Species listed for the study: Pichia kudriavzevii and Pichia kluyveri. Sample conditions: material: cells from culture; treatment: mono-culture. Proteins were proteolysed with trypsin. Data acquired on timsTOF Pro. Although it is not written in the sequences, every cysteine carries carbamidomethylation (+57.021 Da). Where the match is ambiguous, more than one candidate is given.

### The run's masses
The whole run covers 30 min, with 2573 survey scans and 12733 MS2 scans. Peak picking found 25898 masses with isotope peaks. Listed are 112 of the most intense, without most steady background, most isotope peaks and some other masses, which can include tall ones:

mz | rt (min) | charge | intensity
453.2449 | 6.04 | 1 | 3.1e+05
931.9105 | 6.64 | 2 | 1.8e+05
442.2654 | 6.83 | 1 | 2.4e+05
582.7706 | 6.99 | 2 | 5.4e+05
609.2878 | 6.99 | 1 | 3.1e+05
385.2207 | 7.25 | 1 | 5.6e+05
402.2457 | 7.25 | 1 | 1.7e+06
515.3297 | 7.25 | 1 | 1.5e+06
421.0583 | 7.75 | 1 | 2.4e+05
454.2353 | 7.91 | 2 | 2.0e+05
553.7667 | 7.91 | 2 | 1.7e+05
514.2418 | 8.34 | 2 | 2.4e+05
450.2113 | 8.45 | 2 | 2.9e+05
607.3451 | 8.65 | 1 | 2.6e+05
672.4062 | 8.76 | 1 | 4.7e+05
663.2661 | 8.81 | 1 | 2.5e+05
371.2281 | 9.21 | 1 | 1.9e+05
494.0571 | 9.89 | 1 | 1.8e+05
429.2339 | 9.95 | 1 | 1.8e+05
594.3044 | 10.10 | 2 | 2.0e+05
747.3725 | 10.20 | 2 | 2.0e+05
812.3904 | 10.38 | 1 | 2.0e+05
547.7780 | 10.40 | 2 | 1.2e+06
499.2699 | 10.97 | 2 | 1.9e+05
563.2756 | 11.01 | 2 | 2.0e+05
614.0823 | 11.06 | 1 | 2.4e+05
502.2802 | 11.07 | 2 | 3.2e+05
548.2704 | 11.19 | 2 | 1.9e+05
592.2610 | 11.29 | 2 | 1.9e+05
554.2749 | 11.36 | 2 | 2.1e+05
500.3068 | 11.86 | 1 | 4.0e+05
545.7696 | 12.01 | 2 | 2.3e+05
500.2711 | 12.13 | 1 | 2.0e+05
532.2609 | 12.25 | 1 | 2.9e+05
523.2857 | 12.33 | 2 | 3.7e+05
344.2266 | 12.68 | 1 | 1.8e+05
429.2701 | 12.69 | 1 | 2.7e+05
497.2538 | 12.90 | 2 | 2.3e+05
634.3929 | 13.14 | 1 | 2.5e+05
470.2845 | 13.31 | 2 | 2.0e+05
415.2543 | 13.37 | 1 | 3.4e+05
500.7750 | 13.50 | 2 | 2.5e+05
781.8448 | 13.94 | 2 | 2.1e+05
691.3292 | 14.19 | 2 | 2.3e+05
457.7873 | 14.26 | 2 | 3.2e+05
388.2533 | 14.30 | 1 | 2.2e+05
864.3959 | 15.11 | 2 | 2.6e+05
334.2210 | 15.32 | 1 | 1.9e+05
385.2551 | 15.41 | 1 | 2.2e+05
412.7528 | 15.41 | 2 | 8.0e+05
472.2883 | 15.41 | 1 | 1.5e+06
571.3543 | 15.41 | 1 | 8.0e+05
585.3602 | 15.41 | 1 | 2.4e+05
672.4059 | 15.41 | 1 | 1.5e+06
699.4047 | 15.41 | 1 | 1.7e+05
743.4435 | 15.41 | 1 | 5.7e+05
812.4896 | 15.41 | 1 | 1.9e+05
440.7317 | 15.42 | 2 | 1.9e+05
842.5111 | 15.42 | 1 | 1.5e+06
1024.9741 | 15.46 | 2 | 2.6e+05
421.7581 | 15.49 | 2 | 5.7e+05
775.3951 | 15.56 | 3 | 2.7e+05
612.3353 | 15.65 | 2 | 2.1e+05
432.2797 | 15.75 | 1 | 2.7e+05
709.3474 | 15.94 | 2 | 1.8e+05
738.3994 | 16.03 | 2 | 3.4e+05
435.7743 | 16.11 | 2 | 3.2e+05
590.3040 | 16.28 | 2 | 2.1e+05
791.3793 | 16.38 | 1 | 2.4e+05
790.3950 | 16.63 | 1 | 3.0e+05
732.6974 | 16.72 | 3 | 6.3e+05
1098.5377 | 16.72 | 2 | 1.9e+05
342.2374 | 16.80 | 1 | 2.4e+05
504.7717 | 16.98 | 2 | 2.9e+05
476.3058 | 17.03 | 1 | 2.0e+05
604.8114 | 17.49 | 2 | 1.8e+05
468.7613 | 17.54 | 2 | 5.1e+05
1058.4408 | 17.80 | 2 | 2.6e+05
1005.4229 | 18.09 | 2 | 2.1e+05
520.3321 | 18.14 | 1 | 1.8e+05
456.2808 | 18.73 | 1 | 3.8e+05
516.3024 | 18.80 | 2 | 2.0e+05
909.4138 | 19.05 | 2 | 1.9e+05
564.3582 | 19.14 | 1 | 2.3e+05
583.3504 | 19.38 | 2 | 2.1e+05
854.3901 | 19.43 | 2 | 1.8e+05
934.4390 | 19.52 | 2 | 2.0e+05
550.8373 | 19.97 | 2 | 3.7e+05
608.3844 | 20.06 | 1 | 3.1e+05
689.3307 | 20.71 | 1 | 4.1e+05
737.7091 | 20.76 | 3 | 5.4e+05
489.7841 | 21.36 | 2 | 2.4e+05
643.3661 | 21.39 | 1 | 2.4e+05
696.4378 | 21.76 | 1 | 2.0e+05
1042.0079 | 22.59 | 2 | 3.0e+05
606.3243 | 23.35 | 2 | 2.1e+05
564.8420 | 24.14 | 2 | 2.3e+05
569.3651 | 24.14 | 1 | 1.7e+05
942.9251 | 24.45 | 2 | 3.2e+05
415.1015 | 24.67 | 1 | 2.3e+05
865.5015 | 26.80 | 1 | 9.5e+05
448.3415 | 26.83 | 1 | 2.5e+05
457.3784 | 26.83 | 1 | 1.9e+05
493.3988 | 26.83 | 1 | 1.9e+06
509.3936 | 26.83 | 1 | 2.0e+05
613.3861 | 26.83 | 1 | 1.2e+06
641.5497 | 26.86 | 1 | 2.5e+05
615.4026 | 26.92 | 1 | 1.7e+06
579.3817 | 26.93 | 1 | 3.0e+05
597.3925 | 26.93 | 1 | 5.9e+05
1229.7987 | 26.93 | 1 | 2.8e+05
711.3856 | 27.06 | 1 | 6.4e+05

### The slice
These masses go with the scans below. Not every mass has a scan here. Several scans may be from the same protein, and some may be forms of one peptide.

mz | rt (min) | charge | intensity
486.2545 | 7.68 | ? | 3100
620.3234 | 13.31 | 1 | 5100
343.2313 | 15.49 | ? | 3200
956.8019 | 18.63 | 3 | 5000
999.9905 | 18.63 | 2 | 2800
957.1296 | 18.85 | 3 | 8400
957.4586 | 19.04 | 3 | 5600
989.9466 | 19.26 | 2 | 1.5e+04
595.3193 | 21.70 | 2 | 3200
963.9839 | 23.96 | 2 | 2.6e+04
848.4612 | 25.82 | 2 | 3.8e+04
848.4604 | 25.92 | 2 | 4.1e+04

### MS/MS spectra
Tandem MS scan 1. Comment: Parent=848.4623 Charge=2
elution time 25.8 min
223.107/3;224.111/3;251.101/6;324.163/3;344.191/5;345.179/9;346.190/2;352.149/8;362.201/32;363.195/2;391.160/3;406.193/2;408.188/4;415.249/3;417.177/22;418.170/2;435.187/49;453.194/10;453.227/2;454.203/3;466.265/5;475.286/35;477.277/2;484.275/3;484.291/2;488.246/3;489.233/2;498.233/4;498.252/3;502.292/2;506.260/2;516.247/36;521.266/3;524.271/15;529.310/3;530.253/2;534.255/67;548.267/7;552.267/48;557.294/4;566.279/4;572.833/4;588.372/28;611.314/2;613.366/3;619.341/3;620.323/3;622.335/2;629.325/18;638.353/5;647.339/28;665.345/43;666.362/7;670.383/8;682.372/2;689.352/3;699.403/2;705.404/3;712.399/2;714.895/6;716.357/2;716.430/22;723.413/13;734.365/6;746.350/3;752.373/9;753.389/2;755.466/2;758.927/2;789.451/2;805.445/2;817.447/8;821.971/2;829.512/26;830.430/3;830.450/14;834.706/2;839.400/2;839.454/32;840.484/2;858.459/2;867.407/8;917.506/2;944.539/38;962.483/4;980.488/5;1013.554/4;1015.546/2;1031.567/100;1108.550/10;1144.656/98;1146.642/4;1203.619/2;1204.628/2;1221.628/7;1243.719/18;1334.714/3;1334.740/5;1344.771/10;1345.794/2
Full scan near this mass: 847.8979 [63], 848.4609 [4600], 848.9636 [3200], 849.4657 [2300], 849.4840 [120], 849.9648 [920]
First choice: SYTTVLSDLQLIQSK
Probability correct: 0.99
From: Glucan endo-1,3-beta-D-glucosidase (DAPK24_024300, A0AAV5R3K2)
What each peak is: {"223.107": "a2", "251.101": "b2", "344.191": "y3-H2O", "345.179": "y3-NH3", "352.149": "b3", "362.201": "y3", "435.187": "b4-H2O", "453.194": "b4", "475.286": "y4", "524.271": "a5", "534.255": "b5-H2O", "552.267": "b5", "572.833": "y10^2", "588.372": "y5", "613.366": "y11-H2O^2", "647.339": "b6-H2O", "665.345": "b6", "699.403": "y6-NH3", "714.895": "y13-NH3^2", "716.430": "y6", "723.413": "y13^2", "734.365": "b7-H2O", "752.373": "b7", "829.512": "y7", "839.454": "precursor-H2O^2", "867.407": "b8", "944.539": "y8", "962.483": "b9-H2O", "980.488": "b9", "1013.554": "y9-H2O", "1031.567": "y9", "1108.550": "b10", "1144.656": "y10", "1203.619": "b11-H2O", "1204.628": "b11-H2O isotope", "1221.628": "b11", "1243.719": "y11", "1334.714": "b12", "1344.771": "y12"}

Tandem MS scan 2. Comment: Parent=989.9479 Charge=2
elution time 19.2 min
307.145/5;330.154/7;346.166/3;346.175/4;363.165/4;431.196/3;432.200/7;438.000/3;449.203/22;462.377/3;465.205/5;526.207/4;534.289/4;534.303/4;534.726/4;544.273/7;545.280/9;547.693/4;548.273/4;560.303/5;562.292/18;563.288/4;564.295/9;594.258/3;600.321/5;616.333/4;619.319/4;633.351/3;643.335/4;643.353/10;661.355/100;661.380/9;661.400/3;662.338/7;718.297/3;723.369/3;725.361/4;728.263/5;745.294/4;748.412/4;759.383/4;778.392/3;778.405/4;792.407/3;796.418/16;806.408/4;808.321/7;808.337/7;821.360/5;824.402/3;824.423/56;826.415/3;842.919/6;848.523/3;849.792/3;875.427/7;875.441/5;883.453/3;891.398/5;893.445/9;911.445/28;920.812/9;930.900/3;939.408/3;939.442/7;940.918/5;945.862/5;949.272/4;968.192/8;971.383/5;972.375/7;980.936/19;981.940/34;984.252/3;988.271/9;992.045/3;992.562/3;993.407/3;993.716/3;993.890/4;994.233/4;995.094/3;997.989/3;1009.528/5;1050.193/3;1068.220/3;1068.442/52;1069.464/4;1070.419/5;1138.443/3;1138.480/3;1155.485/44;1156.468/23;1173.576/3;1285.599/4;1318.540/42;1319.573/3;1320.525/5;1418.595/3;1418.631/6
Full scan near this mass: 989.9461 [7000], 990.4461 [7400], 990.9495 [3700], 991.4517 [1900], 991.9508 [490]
First choice: TPYSLVYSPYNNDGTCK
Probability correct: 0.99
From: Glucan endo-1,3-beta-D-glucosidase (DAPK24_024300, A0AAV5R3K2)
What each peak is: {"307.145": "y2", "431.196": "b4-H2O", "449.203": "b4", "465.205": "y4", "526.207": "y9-NH3^2", "534.289": "a5", "534.726": "y9^2", "544.273": "b5-H2O", "562.292": "b5", "643.353": "b6-H2O", "661.355": "b6", "723.369": "int(PYSLVY)", "806.408": "b7-H2O", "808.321": "y7", "824.423": "b7", "883.453": "a8", "893.445": "b8-H2O", "911.445": "b8", "930.900": "y16-NH3^2", "939.408": "y16^2", "971.383": "y8", "980.936": "precursor-H2O^2", "1068.442": "y9", "1138.443": "y10-NH3", "1155.485": "y10", "1285.599": "b11", "1318.540": "y11"}

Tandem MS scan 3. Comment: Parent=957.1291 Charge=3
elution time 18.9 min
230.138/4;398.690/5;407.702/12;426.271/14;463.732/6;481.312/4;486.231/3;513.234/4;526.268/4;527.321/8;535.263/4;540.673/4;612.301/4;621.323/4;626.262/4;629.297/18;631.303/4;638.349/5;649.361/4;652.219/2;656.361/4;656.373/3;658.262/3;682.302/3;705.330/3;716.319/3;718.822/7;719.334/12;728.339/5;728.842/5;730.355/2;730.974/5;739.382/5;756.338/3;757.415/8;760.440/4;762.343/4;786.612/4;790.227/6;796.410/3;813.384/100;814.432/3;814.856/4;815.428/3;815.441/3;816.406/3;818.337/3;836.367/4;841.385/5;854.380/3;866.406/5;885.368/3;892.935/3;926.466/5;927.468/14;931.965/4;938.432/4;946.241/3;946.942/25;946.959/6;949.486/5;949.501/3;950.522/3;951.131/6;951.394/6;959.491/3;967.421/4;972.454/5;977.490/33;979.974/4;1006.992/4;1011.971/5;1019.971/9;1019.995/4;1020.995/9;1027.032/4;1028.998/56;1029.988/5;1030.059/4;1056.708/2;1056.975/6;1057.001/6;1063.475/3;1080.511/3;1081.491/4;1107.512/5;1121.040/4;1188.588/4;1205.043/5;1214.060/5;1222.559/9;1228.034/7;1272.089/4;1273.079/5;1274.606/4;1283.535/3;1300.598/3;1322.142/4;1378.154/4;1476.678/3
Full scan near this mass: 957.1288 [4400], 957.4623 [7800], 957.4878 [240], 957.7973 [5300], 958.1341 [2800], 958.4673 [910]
First choice: NIVVTETGYPNGGIQN[Deamidated]GNNIPSPDNQR
Probability correct: 0.60
Other contenders: NIVVTETGYPNGGIQ[Deamidated]NGNNIPSPDNQR (0.10); NIVVTETGYPN[Deamidated]GGIQNGNNIPSPDNQR (0.10); NIVVTETGYPNGGIQNGN[Deamidated]NIPSPDNQR (0.05)
These differ only in where the modification sits.
From: Glucan endo-1,3-beta-D-glucosidase (DAPK24_024300, A0AAV5R3K2)
What each peak is under the best match: {"398.690": "y7-NH3^2", "426.271": "b4", "463.732": "y8^2", "527.321": "b5", "629.297": "y5", "638.349": "b6-H2O", "656.361": "b6", "716.319": "y6", "718.822": "y13-H2O^2", "757.415": "b7", "796.410": "b8-H2O", "813.384": "y7", "814.432": "b8", "815.441": "b8 isotope", "841.385": "y16^2", "926.466": "y8", "938.432": "y18-NH3^2", "946.942": "y18^2", "949.501": "a9", "951.131": "precursor-H2O^3", "959.491": "b9-H2O", "977.490": "b9", "1019.971": "y19-NH3^2", "1057.001": "y20^2", "1107.512": "y21^2", "1188.588": "b11", "1214.060": "y23-NH3^2", "1222.559": "y23^2", "1272.089": "y24^2", "1378.154": "y26^2"}

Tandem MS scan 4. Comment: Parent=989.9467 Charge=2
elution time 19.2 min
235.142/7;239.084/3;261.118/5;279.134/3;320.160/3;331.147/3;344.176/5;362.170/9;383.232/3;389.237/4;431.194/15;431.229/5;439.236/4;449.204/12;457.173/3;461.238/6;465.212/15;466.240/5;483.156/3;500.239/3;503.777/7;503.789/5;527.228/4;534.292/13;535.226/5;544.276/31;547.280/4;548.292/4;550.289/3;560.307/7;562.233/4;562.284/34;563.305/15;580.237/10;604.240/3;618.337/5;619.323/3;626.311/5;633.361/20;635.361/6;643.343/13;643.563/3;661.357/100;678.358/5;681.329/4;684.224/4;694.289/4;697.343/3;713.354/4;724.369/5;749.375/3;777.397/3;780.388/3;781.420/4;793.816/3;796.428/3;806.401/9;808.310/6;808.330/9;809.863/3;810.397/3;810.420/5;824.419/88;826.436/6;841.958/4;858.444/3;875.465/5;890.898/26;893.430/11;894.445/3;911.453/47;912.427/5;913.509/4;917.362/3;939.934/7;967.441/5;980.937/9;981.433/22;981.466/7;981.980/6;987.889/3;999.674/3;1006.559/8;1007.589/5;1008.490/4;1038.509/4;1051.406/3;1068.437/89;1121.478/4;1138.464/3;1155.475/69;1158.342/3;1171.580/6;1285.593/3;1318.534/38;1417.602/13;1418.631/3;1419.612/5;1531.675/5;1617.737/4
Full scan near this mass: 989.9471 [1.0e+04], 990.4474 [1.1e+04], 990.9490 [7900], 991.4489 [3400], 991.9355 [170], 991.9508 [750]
Same precursor as scan 2 and at about the same time. Shared peaks include that scan's b7, b8, b11, y4, y7, y9, y10 and y11.
First choice: TPYSLVYSPYNNDGTCK
Probability correct: 0.99
From: Glucan endo-1,3-beta-D-glucosidase (DAPK24_024300, A0AAV5R3K2)
What each peak is: {"362.170": "b3", "431.194": "b4-H2O", "449.204": "b4", "461.238": "int(PYSL)", "465.212": "y4", "534.292": "a5", "544.276": "b5-H2O", "560.307": "int(PYSLV)", "562.233": "y5-H2O", "562.284": "b5", "580.237": "y5", "604.240": "int(PYNND)", "633.361": "a6", "643.343": "b6-H2O", "661.357": "b6", "694.289": "y6", "796.428": "a7", "806.401": "b7-H2O", "808.330": "y7", "824.419": "b7", "890.898": "y15^2", "893.430": "b8-H2O", "911.453": "b8", "980.937": "precursor-H2O^2", "981.433": "precursor-NH3^2", "1008.490": "b9", "1051.406": "y9-NH3", "1068.437": "y9", "1138.464": "y10-NH3", "1155.475": "y10", "1171.580": "b10", "1285.593": "b11", "1318.534": "y11", "1417.602": "y12", "1617.737": "y14"}

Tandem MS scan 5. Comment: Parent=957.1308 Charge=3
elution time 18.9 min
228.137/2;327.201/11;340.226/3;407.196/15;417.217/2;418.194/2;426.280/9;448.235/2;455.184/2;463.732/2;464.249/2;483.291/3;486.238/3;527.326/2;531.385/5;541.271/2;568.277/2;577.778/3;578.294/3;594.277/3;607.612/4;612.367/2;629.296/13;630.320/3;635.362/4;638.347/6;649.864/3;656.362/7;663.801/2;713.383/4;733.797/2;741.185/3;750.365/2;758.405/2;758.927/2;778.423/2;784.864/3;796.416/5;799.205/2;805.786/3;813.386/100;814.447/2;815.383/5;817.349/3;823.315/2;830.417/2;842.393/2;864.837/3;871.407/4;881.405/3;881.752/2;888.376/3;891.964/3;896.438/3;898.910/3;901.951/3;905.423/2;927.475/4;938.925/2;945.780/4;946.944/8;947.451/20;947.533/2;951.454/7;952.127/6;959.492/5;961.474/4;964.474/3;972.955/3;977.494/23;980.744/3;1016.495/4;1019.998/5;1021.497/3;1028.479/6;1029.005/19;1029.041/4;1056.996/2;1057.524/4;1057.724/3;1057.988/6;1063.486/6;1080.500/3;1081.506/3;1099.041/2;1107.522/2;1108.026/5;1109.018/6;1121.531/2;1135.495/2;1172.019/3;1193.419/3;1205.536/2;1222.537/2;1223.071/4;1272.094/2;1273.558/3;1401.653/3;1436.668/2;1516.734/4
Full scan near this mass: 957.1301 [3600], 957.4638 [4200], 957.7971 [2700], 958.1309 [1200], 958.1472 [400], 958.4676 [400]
First choice: NIVVTETGYPNGGIQN[Deamidated]GNNIPSPDNQR
Probability correct: 0.45
Other contenders: NIVVTETGYPN[Deamidated]GGIQNGNNIPSPDNQR (0.35); NIVVTETGYPNGGIQNGN[Deamidated]NIPSPDNQR (0.05); NIVVTETGYPNGGIQNGNN[Deamidated]IPSPDNQR (0.05)
These differ only in where the modification sits.
From: Glucan endo-1,3-beta-D-glucosidase (DAPK24_024300, A0AAV5R3K2)
What each peak is under the best match: {"228.137": "b2", "327.201": "b3", "407.196": "y7^2", "417.217": "y3", "463.732": "y8^2", "527.326": "b5", "577.778": "y10^2", "629.296": "y5", "638.347": "b6-H2O", "656.362": "b6", "663.801": "y12^2", "796.416": "b8-H2O", "813.386": "y7", "946.944": "y18^2", "951.454": "precursor-NH3^3", "959.492": "b9-H2O", "977.494": "b9", "1028.479": "y19^2", "1056.996": "y20^2", "1057.524": "b10-NH3", "1107.522": "y21^2", "1108.026": "y21^2 isotope", "1172.019": "y22^2", "1222.537": "y23^2", "1272.094": "y24^2", "1436.668": "y13-H2O"}

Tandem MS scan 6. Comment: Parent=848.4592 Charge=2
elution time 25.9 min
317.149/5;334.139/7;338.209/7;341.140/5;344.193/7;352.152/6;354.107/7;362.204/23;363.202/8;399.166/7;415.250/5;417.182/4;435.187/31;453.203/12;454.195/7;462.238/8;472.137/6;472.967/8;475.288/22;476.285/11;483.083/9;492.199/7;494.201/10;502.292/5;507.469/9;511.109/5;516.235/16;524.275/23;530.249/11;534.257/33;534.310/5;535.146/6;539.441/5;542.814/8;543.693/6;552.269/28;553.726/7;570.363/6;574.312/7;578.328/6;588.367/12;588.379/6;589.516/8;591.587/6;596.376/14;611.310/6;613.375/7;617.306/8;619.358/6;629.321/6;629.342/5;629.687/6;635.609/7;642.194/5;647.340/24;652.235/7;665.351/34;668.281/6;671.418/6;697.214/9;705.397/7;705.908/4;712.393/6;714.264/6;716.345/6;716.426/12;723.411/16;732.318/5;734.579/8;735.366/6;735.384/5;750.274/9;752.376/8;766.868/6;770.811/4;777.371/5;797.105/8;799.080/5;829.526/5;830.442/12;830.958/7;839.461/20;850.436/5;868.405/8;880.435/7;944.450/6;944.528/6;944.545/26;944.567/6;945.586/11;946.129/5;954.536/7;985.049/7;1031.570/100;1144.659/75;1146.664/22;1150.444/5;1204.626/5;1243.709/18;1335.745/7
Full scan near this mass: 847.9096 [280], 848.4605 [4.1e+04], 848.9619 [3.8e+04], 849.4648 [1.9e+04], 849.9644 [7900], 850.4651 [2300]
Same precursor as scan 1 and at about the same time. Recurring here: scan 1's y5, y6, y7, y8, y9, y10, y11 and y13^2.
First choice: SYTTVLSDLQLIQSK
Probability correct: 0.99
From: Glucan endo-1,3-beta-D-glucosidase (DAPK24_024300, A0AAV5R3K2)
What each peak is: {"334.139": "b3-H2O", "344.193": "y3-H2O", "352.152": "b3", "362.204": "y3", "435.187": "b4-H2O", "453.203": "b4", "475.288": "y4", "524.275": "a5", "534.257": "b5-H2O", "552.269": "b5", "570.363": "y5-H2O", "588.367": "y5", "647.340": "b6-H2O", "665.351": "b6", "716.426": "y6", "723.411": "y13^2", "752.376": "b7", "829.526": "y7", "839.461": "precursor-H2O^2", "944.545": "y8", "1031.570": "y9", "1144.659": "y10", "1204.626": "b11-NH3", "1243.709": "y11"}

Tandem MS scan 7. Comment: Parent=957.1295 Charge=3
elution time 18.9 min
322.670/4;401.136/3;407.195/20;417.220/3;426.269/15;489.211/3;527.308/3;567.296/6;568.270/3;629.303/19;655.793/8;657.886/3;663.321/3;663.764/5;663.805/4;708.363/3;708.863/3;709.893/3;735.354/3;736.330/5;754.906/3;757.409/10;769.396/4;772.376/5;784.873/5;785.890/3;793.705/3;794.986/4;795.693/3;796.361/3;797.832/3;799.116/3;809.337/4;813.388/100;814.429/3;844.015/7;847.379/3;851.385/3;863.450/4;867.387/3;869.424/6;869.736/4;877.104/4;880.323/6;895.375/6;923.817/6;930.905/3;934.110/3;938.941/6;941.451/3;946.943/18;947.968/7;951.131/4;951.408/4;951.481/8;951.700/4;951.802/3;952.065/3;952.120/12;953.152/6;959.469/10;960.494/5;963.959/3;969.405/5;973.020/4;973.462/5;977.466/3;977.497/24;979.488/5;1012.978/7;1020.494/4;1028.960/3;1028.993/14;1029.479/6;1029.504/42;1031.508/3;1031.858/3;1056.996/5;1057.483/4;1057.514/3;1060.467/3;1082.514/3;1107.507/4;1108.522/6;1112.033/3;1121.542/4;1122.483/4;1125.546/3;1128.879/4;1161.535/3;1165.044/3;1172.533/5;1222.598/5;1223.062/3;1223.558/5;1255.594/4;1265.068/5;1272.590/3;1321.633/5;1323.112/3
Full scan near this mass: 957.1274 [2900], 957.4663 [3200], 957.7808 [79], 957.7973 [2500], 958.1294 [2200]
First choice: NIVVTETGYPNGGIQN[Deamidated]GNNIPSPDNQR
Probability correct: 0.60
Other contenders: NIVVTETGYPNGGIQNGNN[Deamidated]IPSPDNQR (0.10); NIVVTETGYPN[Deamidated]GGIQNGNNIPSPDNQR (0.10); NIVVTETGYPNGGIQNGN[Deamidated]NIPSPDNQR (0.10)
These differ only in where the modification sits.
From: Glucan endo-1,3-beta-D-glucosidase (DAPK24_024300, A0AAV5R3K2)
What each peak is under the best match: {"407.195": "y7^2", "417.220": "y3", "426.269": "b4", "629.303": "y5", "663.805": "y12^2", "757.409": "b7", "796.361": "y7-NH3", "813.388": "y7", "814.429": "b8", "946.943": "y18^2", "951.131": "precursor-H2O^3", "959.469": "b9-H2O", "977.497": "b9", "1056.996": "y20^2", "1057.514": "b10-NH3", "1107.507": "y21^2", "1321.633": "y25^2"}

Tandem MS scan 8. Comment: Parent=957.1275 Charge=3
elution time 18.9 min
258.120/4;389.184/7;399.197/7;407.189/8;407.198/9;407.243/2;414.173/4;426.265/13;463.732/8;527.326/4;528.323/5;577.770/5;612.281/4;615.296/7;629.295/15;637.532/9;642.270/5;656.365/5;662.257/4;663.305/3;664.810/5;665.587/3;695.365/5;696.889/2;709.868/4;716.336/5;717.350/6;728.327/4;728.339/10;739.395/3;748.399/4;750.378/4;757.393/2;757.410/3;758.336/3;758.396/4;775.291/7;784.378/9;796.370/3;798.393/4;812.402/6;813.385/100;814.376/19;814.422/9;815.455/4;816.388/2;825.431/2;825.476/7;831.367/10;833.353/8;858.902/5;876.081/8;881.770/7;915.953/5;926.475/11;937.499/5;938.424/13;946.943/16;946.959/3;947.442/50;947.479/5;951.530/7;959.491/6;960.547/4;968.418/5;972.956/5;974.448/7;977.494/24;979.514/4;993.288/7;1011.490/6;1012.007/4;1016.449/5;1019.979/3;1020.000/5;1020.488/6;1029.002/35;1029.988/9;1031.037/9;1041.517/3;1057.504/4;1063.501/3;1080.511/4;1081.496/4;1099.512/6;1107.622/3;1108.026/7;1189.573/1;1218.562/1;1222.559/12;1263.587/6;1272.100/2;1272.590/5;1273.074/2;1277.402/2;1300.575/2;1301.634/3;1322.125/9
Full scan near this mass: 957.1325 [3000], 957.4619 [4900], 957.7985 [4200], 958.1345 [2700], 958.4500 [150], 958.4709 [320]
First choice: NIVVTETGYPN[Deamidated]GGIQNGNNIPSPDNQR
Probability correct: 0.55
Other contenders: NIVVTETGYPNGGIQN[Deamidated]GNNIPSPDNQR (0.30); NIVVTETGYPNGGIQ[Deamidated]NGNNIPSPDNQR (0.05)
These differ only in where the modification sits.
From: Glucan endo-1,3-beta-D-glucosidase (DAPK24_024300, A0AAV5R3K2)
What each peak is under the best match: {"399.197": "int(GNNI)", "407.198": "y7^2", "414.173": "int(QNGN)", "426.265": "b4", "463.732": "y8^2", "527.326": "b5", "577.770": "y10^2", "612.281": "y5-NH3", "629.295": "y5", "656.365": "b6", "663.305": "y12^2", "716.336": "y6", "739.395": "b7-H2O", "757.410": "b7", "796.370": "y7-NH3", "812.402": "y15^2", "813.385": "y7", "814.422": "b8", "926.475": "y8", "938.424": "y18-NH3^2", "946.943": "y18^2", "959.491": "b9-H2O", "977.494": "b9", "1019.979": "y19-NH3^2", "1020.488": "y19-NH3^2 isotope", "1057.504": "b10-NH3", "1189.573": "b11", "1222.559": "y23^2", "1263.587": "y24-NH3^2", "1272.100": "y24^2"}

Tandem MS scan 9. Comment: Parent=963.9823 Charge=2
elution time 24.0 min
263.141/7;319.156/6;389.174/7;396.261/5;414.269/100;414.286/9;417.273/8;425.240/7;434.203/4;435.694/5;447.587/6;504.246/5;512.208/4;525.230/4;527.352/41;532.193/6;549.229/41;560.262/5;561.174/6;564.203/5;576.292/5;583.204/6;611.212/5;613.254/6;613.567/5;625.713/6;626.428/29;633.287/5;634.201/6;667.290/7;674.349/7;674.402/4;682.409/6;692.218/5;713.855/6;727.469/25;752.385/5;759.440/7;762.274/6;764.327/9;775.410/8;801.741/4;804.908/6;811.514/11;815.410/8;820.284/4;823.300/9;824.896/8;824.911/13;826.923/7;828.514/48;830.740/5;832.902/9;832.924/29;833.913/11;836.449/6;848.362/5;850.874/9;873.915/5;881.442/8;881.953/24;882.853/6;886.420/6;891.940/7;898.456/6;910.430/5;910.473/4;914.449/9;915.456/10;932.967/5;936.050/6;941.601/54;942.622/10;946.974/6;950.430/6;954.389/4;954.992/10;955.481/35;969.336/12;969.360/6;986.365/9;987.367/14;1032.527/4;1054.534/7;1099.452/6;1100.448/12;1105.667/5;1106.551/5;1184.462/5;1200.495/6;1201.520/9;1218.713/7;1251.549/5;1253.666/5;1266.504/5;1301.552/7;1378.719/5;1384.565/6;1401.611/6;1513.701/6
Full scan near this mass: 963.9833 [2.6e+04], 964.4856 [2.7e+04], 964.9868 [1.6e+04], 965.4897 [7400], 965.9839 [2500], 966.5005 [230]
First choice: VYGNDCNYLTTVLPVAK
Probability correct: 0.99
From: Glucan endo-1,3-beta-D-glucosidase (DAPK24_024300, A0AAV5R3K2)
What each peak is: {"263.141": "b2", "396.261": "y4-H2O", "414.269": "y4", "434.203": "b4", "527.352": "y5", "549.229": "b5", "626.428": "y6", "727.469": "y7", "823.300": "b7", "828.514": "y8", "832.924": "y15^2", "914.449": "y16^2", "941.601": "y9", "954.992": "precursor-H2O^2", "955.481": "precursor-NH3^2", "969.336": "b8-NH3", "986.365": "b8", "1099.452": "b9", "1200.495": "b10", "1218.713": "y11", "1301.552": "b11", "1378.719": "y12", "1513.701": "b13"}

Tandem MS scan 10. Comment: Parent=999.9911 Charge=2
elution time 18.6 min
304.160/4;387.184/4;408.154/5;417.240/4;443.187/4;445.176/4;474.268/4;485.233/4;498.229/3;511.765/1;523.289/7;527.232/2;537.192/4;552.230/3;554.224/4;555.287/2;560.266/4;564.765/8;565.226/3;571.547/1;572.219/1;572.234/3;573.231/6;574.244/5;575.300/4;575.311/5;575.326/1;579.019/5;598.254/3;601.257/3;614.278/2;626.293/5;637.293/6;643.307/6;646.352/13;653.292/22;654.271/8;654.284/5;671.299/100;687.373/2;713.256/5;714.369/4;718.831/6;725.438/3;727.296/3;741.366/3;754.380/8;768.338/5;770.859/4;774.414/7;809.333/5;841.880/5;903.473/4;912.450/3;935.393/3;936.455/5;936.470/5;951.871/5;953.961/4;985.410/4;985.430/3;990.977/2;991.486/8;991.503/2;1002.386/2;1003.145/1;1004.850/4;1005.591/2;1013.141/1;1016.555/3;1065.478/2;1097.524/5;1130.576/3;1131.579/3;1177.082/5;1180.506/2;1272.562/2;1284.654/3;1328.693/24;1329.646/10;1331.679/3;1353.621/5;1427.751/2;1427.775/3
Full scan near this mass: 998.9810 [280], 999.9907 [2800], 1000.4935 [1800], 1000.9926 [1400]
First choice: GAQEGEVPTDLQQATGLER
Probability correct: 0.99
From: Cytochrome c oxidase subunit 4, mitochondrial (DAPK24_018820, A0AAV5R2U1)
What each peak is: {"304.160": "y2", "417.240": "y3", "443.187": "b5", "474.268": "y4", "485.233": "int(DLQQ)", "554.224": "b6-H2O", "572.234": "b6", "575.311": "y5", "643.307": "a7", "646.352": "y6", "653.292": "b7-H2O", "654.271": "b7-NH3", "671.299": "b7", "714.369": "y13^2", "768.338": "b8", "774.414": "y7", "990.977": "precursor-H2O^2", "991.486": "precursor-NH3^2", "1097.524": "b11", "1130.576": "y10", "1131.579": "y10 isotope", "1328.693": "y12", "1353.621": "b13", "1427.751": "y13"}

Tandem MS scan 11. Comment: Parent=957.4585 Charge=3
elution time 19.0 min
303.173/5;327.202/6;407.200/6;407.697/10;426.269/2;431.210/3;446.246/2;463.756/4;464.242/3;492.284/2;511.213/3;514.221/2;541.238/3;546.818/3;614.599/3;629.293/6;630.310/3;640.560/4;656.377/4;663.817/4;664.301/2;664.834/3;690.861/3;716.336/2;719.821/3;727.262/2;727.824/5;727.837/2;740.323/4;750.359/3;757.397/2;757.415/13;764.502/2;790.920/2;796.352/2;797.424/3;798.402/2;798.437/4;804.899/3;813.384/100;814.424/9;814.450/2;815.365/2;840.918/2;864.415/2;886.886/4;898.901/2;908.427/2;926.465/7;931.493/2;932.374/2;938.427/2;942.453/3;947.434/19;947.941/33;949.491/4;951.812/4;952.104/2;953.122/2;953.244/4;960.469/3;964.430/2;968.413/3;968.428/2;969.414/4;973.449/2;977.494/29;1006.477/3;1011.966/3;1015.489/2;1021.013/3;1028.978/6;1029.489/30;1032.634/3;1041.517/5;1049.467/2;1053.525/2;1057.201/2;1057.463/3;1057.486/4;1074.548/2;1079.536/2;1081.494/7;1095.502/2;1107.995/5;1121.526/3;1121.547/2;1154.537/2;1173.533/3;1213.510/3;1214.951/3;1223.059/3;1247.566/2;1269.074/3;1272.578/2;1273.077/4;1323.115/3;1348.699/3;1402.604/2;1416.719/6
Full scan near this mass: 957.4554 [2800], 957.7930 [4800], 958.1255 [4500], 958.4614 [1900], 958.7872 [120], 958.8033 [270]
First choice: NIVVTETGYPN[Deamidated]GGIQNGNNIPSPDNQR selected as M+1
Probability correct: 0.45
Other contenders: NIVVTETGYPNGGIQN[Deamidated]GNNIPSPDNQR selected as M+1 (0.40)
From: Glucan endo-1,3-beta-D-glucosidase (DAPK24_024300, A0AAV5R3K2), if the peptide is right
What each peak is under the best match: {"303.173": "y2", "327.202": "b3", "407.200": "y7^2", "426.269": "b4", "511.213": "int(PSPDN)", "629.293": "y5", "716.336": "y6", "757.415": "b7", "796.352": "y7-NH3", "813.384": "y7", "814.424": "b8", "840.918": "y16^2", "926.465": "y8", "938.427": "y18-NH3^2", "960.469": "b9-NH3", "977.494": "b9", "1074.548": "b10", "1154.537": "y10", "1416.719": "b14"}

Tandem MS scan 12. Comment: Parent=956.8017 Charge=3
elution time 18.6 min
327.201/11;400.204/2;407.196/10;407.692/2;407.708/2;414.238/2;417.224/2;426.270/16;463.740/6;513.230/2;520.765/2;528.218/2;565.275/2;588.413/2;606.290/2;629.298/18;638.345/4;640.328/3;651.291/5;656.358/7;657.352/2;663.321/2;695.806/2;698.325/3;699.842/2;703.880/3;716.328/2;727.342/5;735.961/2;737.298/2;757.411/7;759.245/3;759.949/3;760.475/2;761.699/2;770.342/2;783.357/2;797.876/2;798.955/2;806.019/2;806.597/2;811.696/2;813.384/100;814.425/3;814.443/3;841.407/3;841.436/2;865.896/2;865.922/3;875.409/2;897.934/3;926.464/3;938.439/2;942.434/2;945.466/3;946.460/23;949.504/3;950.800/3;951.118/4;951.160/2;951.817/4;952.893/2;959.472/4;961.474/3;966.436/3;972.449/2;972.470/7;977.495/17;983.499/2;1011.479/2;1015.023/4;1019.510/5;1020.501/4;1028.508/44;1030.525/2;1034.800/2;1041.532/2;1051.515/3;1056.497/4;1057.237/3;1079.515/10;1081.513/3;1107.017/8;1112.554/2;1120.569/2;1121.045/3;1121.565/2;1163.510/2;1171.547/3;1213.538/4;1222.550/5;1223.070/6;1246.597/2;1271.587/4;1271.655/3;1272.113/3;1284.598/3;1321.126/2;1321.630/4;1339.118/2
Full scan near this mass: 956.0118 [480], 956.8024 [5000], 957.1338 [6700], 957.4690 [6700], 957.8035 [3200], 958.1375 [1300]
First choice: NIVVTETGYPNGGIQNGNNIPSPDNQR
Probability correct: 0.99
From: Glucan endo-1,3-beta-D-glucosidase (DAPK24_024300, A0AAV5R3K2)
What each peak is: {"327.201": "b3", "407.196": "y7^2", "417.224": "y3", "426.270": "b4", "463.740": "y8^2", "520.765": "y9^2", "606.290": "y11^2", "629.298": "y5", "638.345": "b6-H2O", "656.358": "b6", "663.321": "y12^2", "698.325": "y6-H2O", "716.328": "y6", "727.342": "y13^2", "757.411": "b7", "813.384": "y7", "814.425": "b8", "897.934": "y17^2", "926.464": "y8", "946.460": "y18^2", "949.504": "a9", "950.800": "precursor-H2O^3", "951.118": "precursor-NH3^3", "959.472": "b9-H2O", "977.495": "b9", "1056.497": "y20^2", "1107.017": "y21^2", "1171.547": "y22^2", "1213.538": "y23-NH3^2", "1271.587": "y24^2", "1284.598": "b13-H2O", "1321.126": "y25^2", "1321.630": "y25^2 isotope"}

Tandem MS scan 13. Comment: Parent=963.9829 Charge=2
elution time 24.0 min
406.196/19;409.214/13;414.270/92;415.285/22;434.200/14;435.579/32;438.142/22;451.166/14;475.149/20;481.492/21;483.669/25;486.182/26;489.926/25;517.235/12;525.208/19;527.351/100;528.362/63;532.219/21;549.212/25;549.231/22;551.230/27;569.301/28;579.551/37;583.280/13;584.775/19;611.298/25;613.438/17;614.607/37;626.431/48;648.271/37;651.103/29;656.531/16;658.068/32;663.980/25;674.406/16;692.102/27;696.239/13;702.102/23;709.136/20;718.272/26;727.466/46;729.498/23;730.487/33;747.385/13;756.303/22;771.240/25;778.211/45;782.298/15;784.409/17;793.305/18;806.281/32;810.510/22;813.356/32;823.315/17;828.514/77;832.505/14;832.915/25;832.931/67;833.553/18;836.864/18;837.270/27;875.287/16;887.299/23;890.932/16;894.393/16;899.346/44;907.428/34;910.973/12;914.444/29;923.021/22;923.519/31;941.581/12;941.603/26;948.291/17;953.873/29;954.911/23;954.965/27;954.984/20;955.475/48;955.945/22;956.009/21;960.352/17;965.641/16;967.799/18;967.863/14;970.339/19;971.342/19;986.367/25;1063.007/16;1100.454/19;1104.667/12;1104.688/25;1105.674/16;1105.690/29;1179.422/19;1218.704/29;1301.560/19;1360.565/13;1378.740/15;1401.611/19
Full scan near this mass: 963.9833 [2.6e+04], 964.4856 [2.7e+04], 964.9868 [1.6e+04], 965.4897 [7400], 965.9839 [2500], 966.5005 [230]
The same precursor as scan 9 and at about the same time. The peaks in common include that scan's y6, y7, y8, y9, y11, y12, y15^2 and y16^2.
First choice: VYGNDCNYLTTVLPVAK
Probability correct: 0.99
From: Glucan endo-1,3-beta-D-glucosidase (DAPK24_024300, A0AAV5R3K2)
What each peak is: {"414.270": "y4", "434.200": "b4", "438.142": "int(CNY)", "527.351": "y5", "549.231": "b5", "551.230": "int(CNYL)", "626.431": "y6", "727.466": "y7", "747.385": "y13^2", "806.281": "b7-NH3", "810.510": "y8-H2O", "823.315": "b7", "828.514": "y8", "832.915": "y15^2", "914.444": "y16^2", "941.603": "y9", "954.984": "precursor-H2O^2", "955.475": "precursor-NH3^2", "986.367": "b8", "1104.667": "y10", "1105.674": "y10 isotope", "1218.704": "y11", "1301.560": "b11", "1378.740": "y12"}

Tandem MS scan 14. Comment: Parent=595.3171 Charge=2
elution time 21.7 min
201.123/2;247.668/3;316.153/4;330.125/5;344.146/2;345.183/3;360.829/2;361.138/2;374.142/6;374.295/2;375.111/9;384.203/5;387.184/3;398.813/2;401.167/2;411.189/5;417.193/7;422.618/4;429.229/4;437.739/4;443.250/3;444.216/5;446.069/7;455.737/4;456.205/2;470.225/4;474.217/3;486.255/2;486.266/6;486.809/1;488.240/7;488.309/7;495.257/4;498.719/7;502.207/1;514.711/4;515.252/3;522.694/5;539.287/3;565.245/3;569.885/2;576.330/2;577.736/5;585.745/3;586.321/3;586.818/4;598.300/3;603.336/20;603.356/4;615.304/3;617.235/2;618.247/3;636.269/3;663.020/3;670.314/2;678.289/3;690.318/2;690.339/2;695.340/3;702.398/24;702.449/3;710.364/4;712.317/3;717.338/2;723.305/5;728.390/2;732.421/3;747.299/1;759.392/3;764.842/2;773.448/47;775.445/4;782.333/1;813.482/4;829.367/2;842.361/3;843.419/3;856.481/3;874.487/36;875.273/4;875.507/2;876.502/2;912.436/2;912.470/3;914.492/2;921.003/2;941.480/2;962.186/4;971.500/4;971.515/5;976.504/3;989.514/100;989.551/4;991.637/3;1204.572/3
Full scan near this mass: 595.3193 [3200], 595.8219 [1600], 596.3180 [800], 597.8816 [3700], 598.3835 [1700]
First choice: SIDTAVDDLIK
Probability correct: 0.99
From: Glucan endo-1,3-beta-D-glucosidase (DAPK24_024300, A0AAV5R3K2)
What each peak is: {"201.123": "b2", "316.153": "b3", "344.146": "int(DDL)", "387.184": "int(DTAV)", "401.167": "int(AVDD)", "417.193": "b4", "429.229": "y8-NH3^2", "437.739": "y8^2", "470.225": "b5-H2O", "486.255": "y9-H2O^2", "488.240": "b5", "488.309": "y4", "495.257": "y9^2", "586.321": "precursor-H2O^2", "586.818": "precursor-H2O^2 isotope", "603.336": "y5", "702.398": "y6", "773.448": "y7", "856.481": "y8-H2O", "874.487": "y8", "912.436": "b9-H2O", "971.500": "y9-H2O", "989.514": "y9"}

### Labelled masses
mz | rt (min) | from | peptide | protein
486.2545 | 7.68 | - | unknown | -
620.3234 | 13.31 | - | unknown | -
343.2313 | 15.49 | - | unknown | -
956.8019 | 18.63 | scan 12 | NIVVTETGYPNGGIQNGNNIPSPDNQR | Glucan endo-1,3-beta-D-glucosidase (A0AAV5R3K2)
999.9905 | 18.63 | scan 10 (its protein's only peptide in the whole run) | GAQEGEVPTDLQQATGLER | Cytochrome c oxidase subunit 4, mitochondrial (A0AAV5R2U1) (rests on one peptide)
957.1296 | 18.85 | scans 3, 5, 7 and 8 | NIVVTETGYPNGGIQN[Deamidated]GNNIPSPDNQR (site uncertain) | Glucan endo-1,3-beta-D-glucosidase (A0AAV5R3K2)
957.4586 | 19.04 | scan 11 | NIVVTETGYPN[Deamidated]GGIQNGNNIPSPDNQR selected as M+1 (only a guess) | Glucan endo-1,3-beta-D-glucosidase (A0AAV5R3K2), if the peptide is right
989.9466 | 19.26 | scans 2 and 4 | TPYSLVYSPYNNDGTCK | Glucan endo-1,3-beta-D-glucosidase (A0AAV5R3K2)
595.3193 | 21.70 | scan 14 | SIDTAVDDLIK | Glucan endo-1,3-beta-D-glucosidase (A0AAV5R3K2)
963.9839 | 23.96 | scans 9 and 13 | VYGNDCNYLTTVLPVAK | Glucan endo-1,3-beta-D-glucosidase (A0AAV5R3K2)
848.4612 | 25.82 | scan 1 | SYTTVLSDLQLIQSK | Glucan endo-1,3-beta-D-glucosidase (A0AAV5R3K2)
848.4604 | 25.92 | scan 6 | SYTTVLSDLQLIQSK | Glucan endo-1,3-beta-D-glucosidase (A0AAV5R3K2)

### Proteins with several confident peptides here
- Scans 1, 2, 3, 4, 5, 6, 7, 8, 9, 12, 13 and 14: 5 peptides of Glucan endo-1,3-beta-D-glucosidase (DAPK24_024300, A0AAV5R3K2). These scans cover residues 429-460, 467-483, 502-512 and 626-652 of its 695 residues. Scan 11 may belong here too.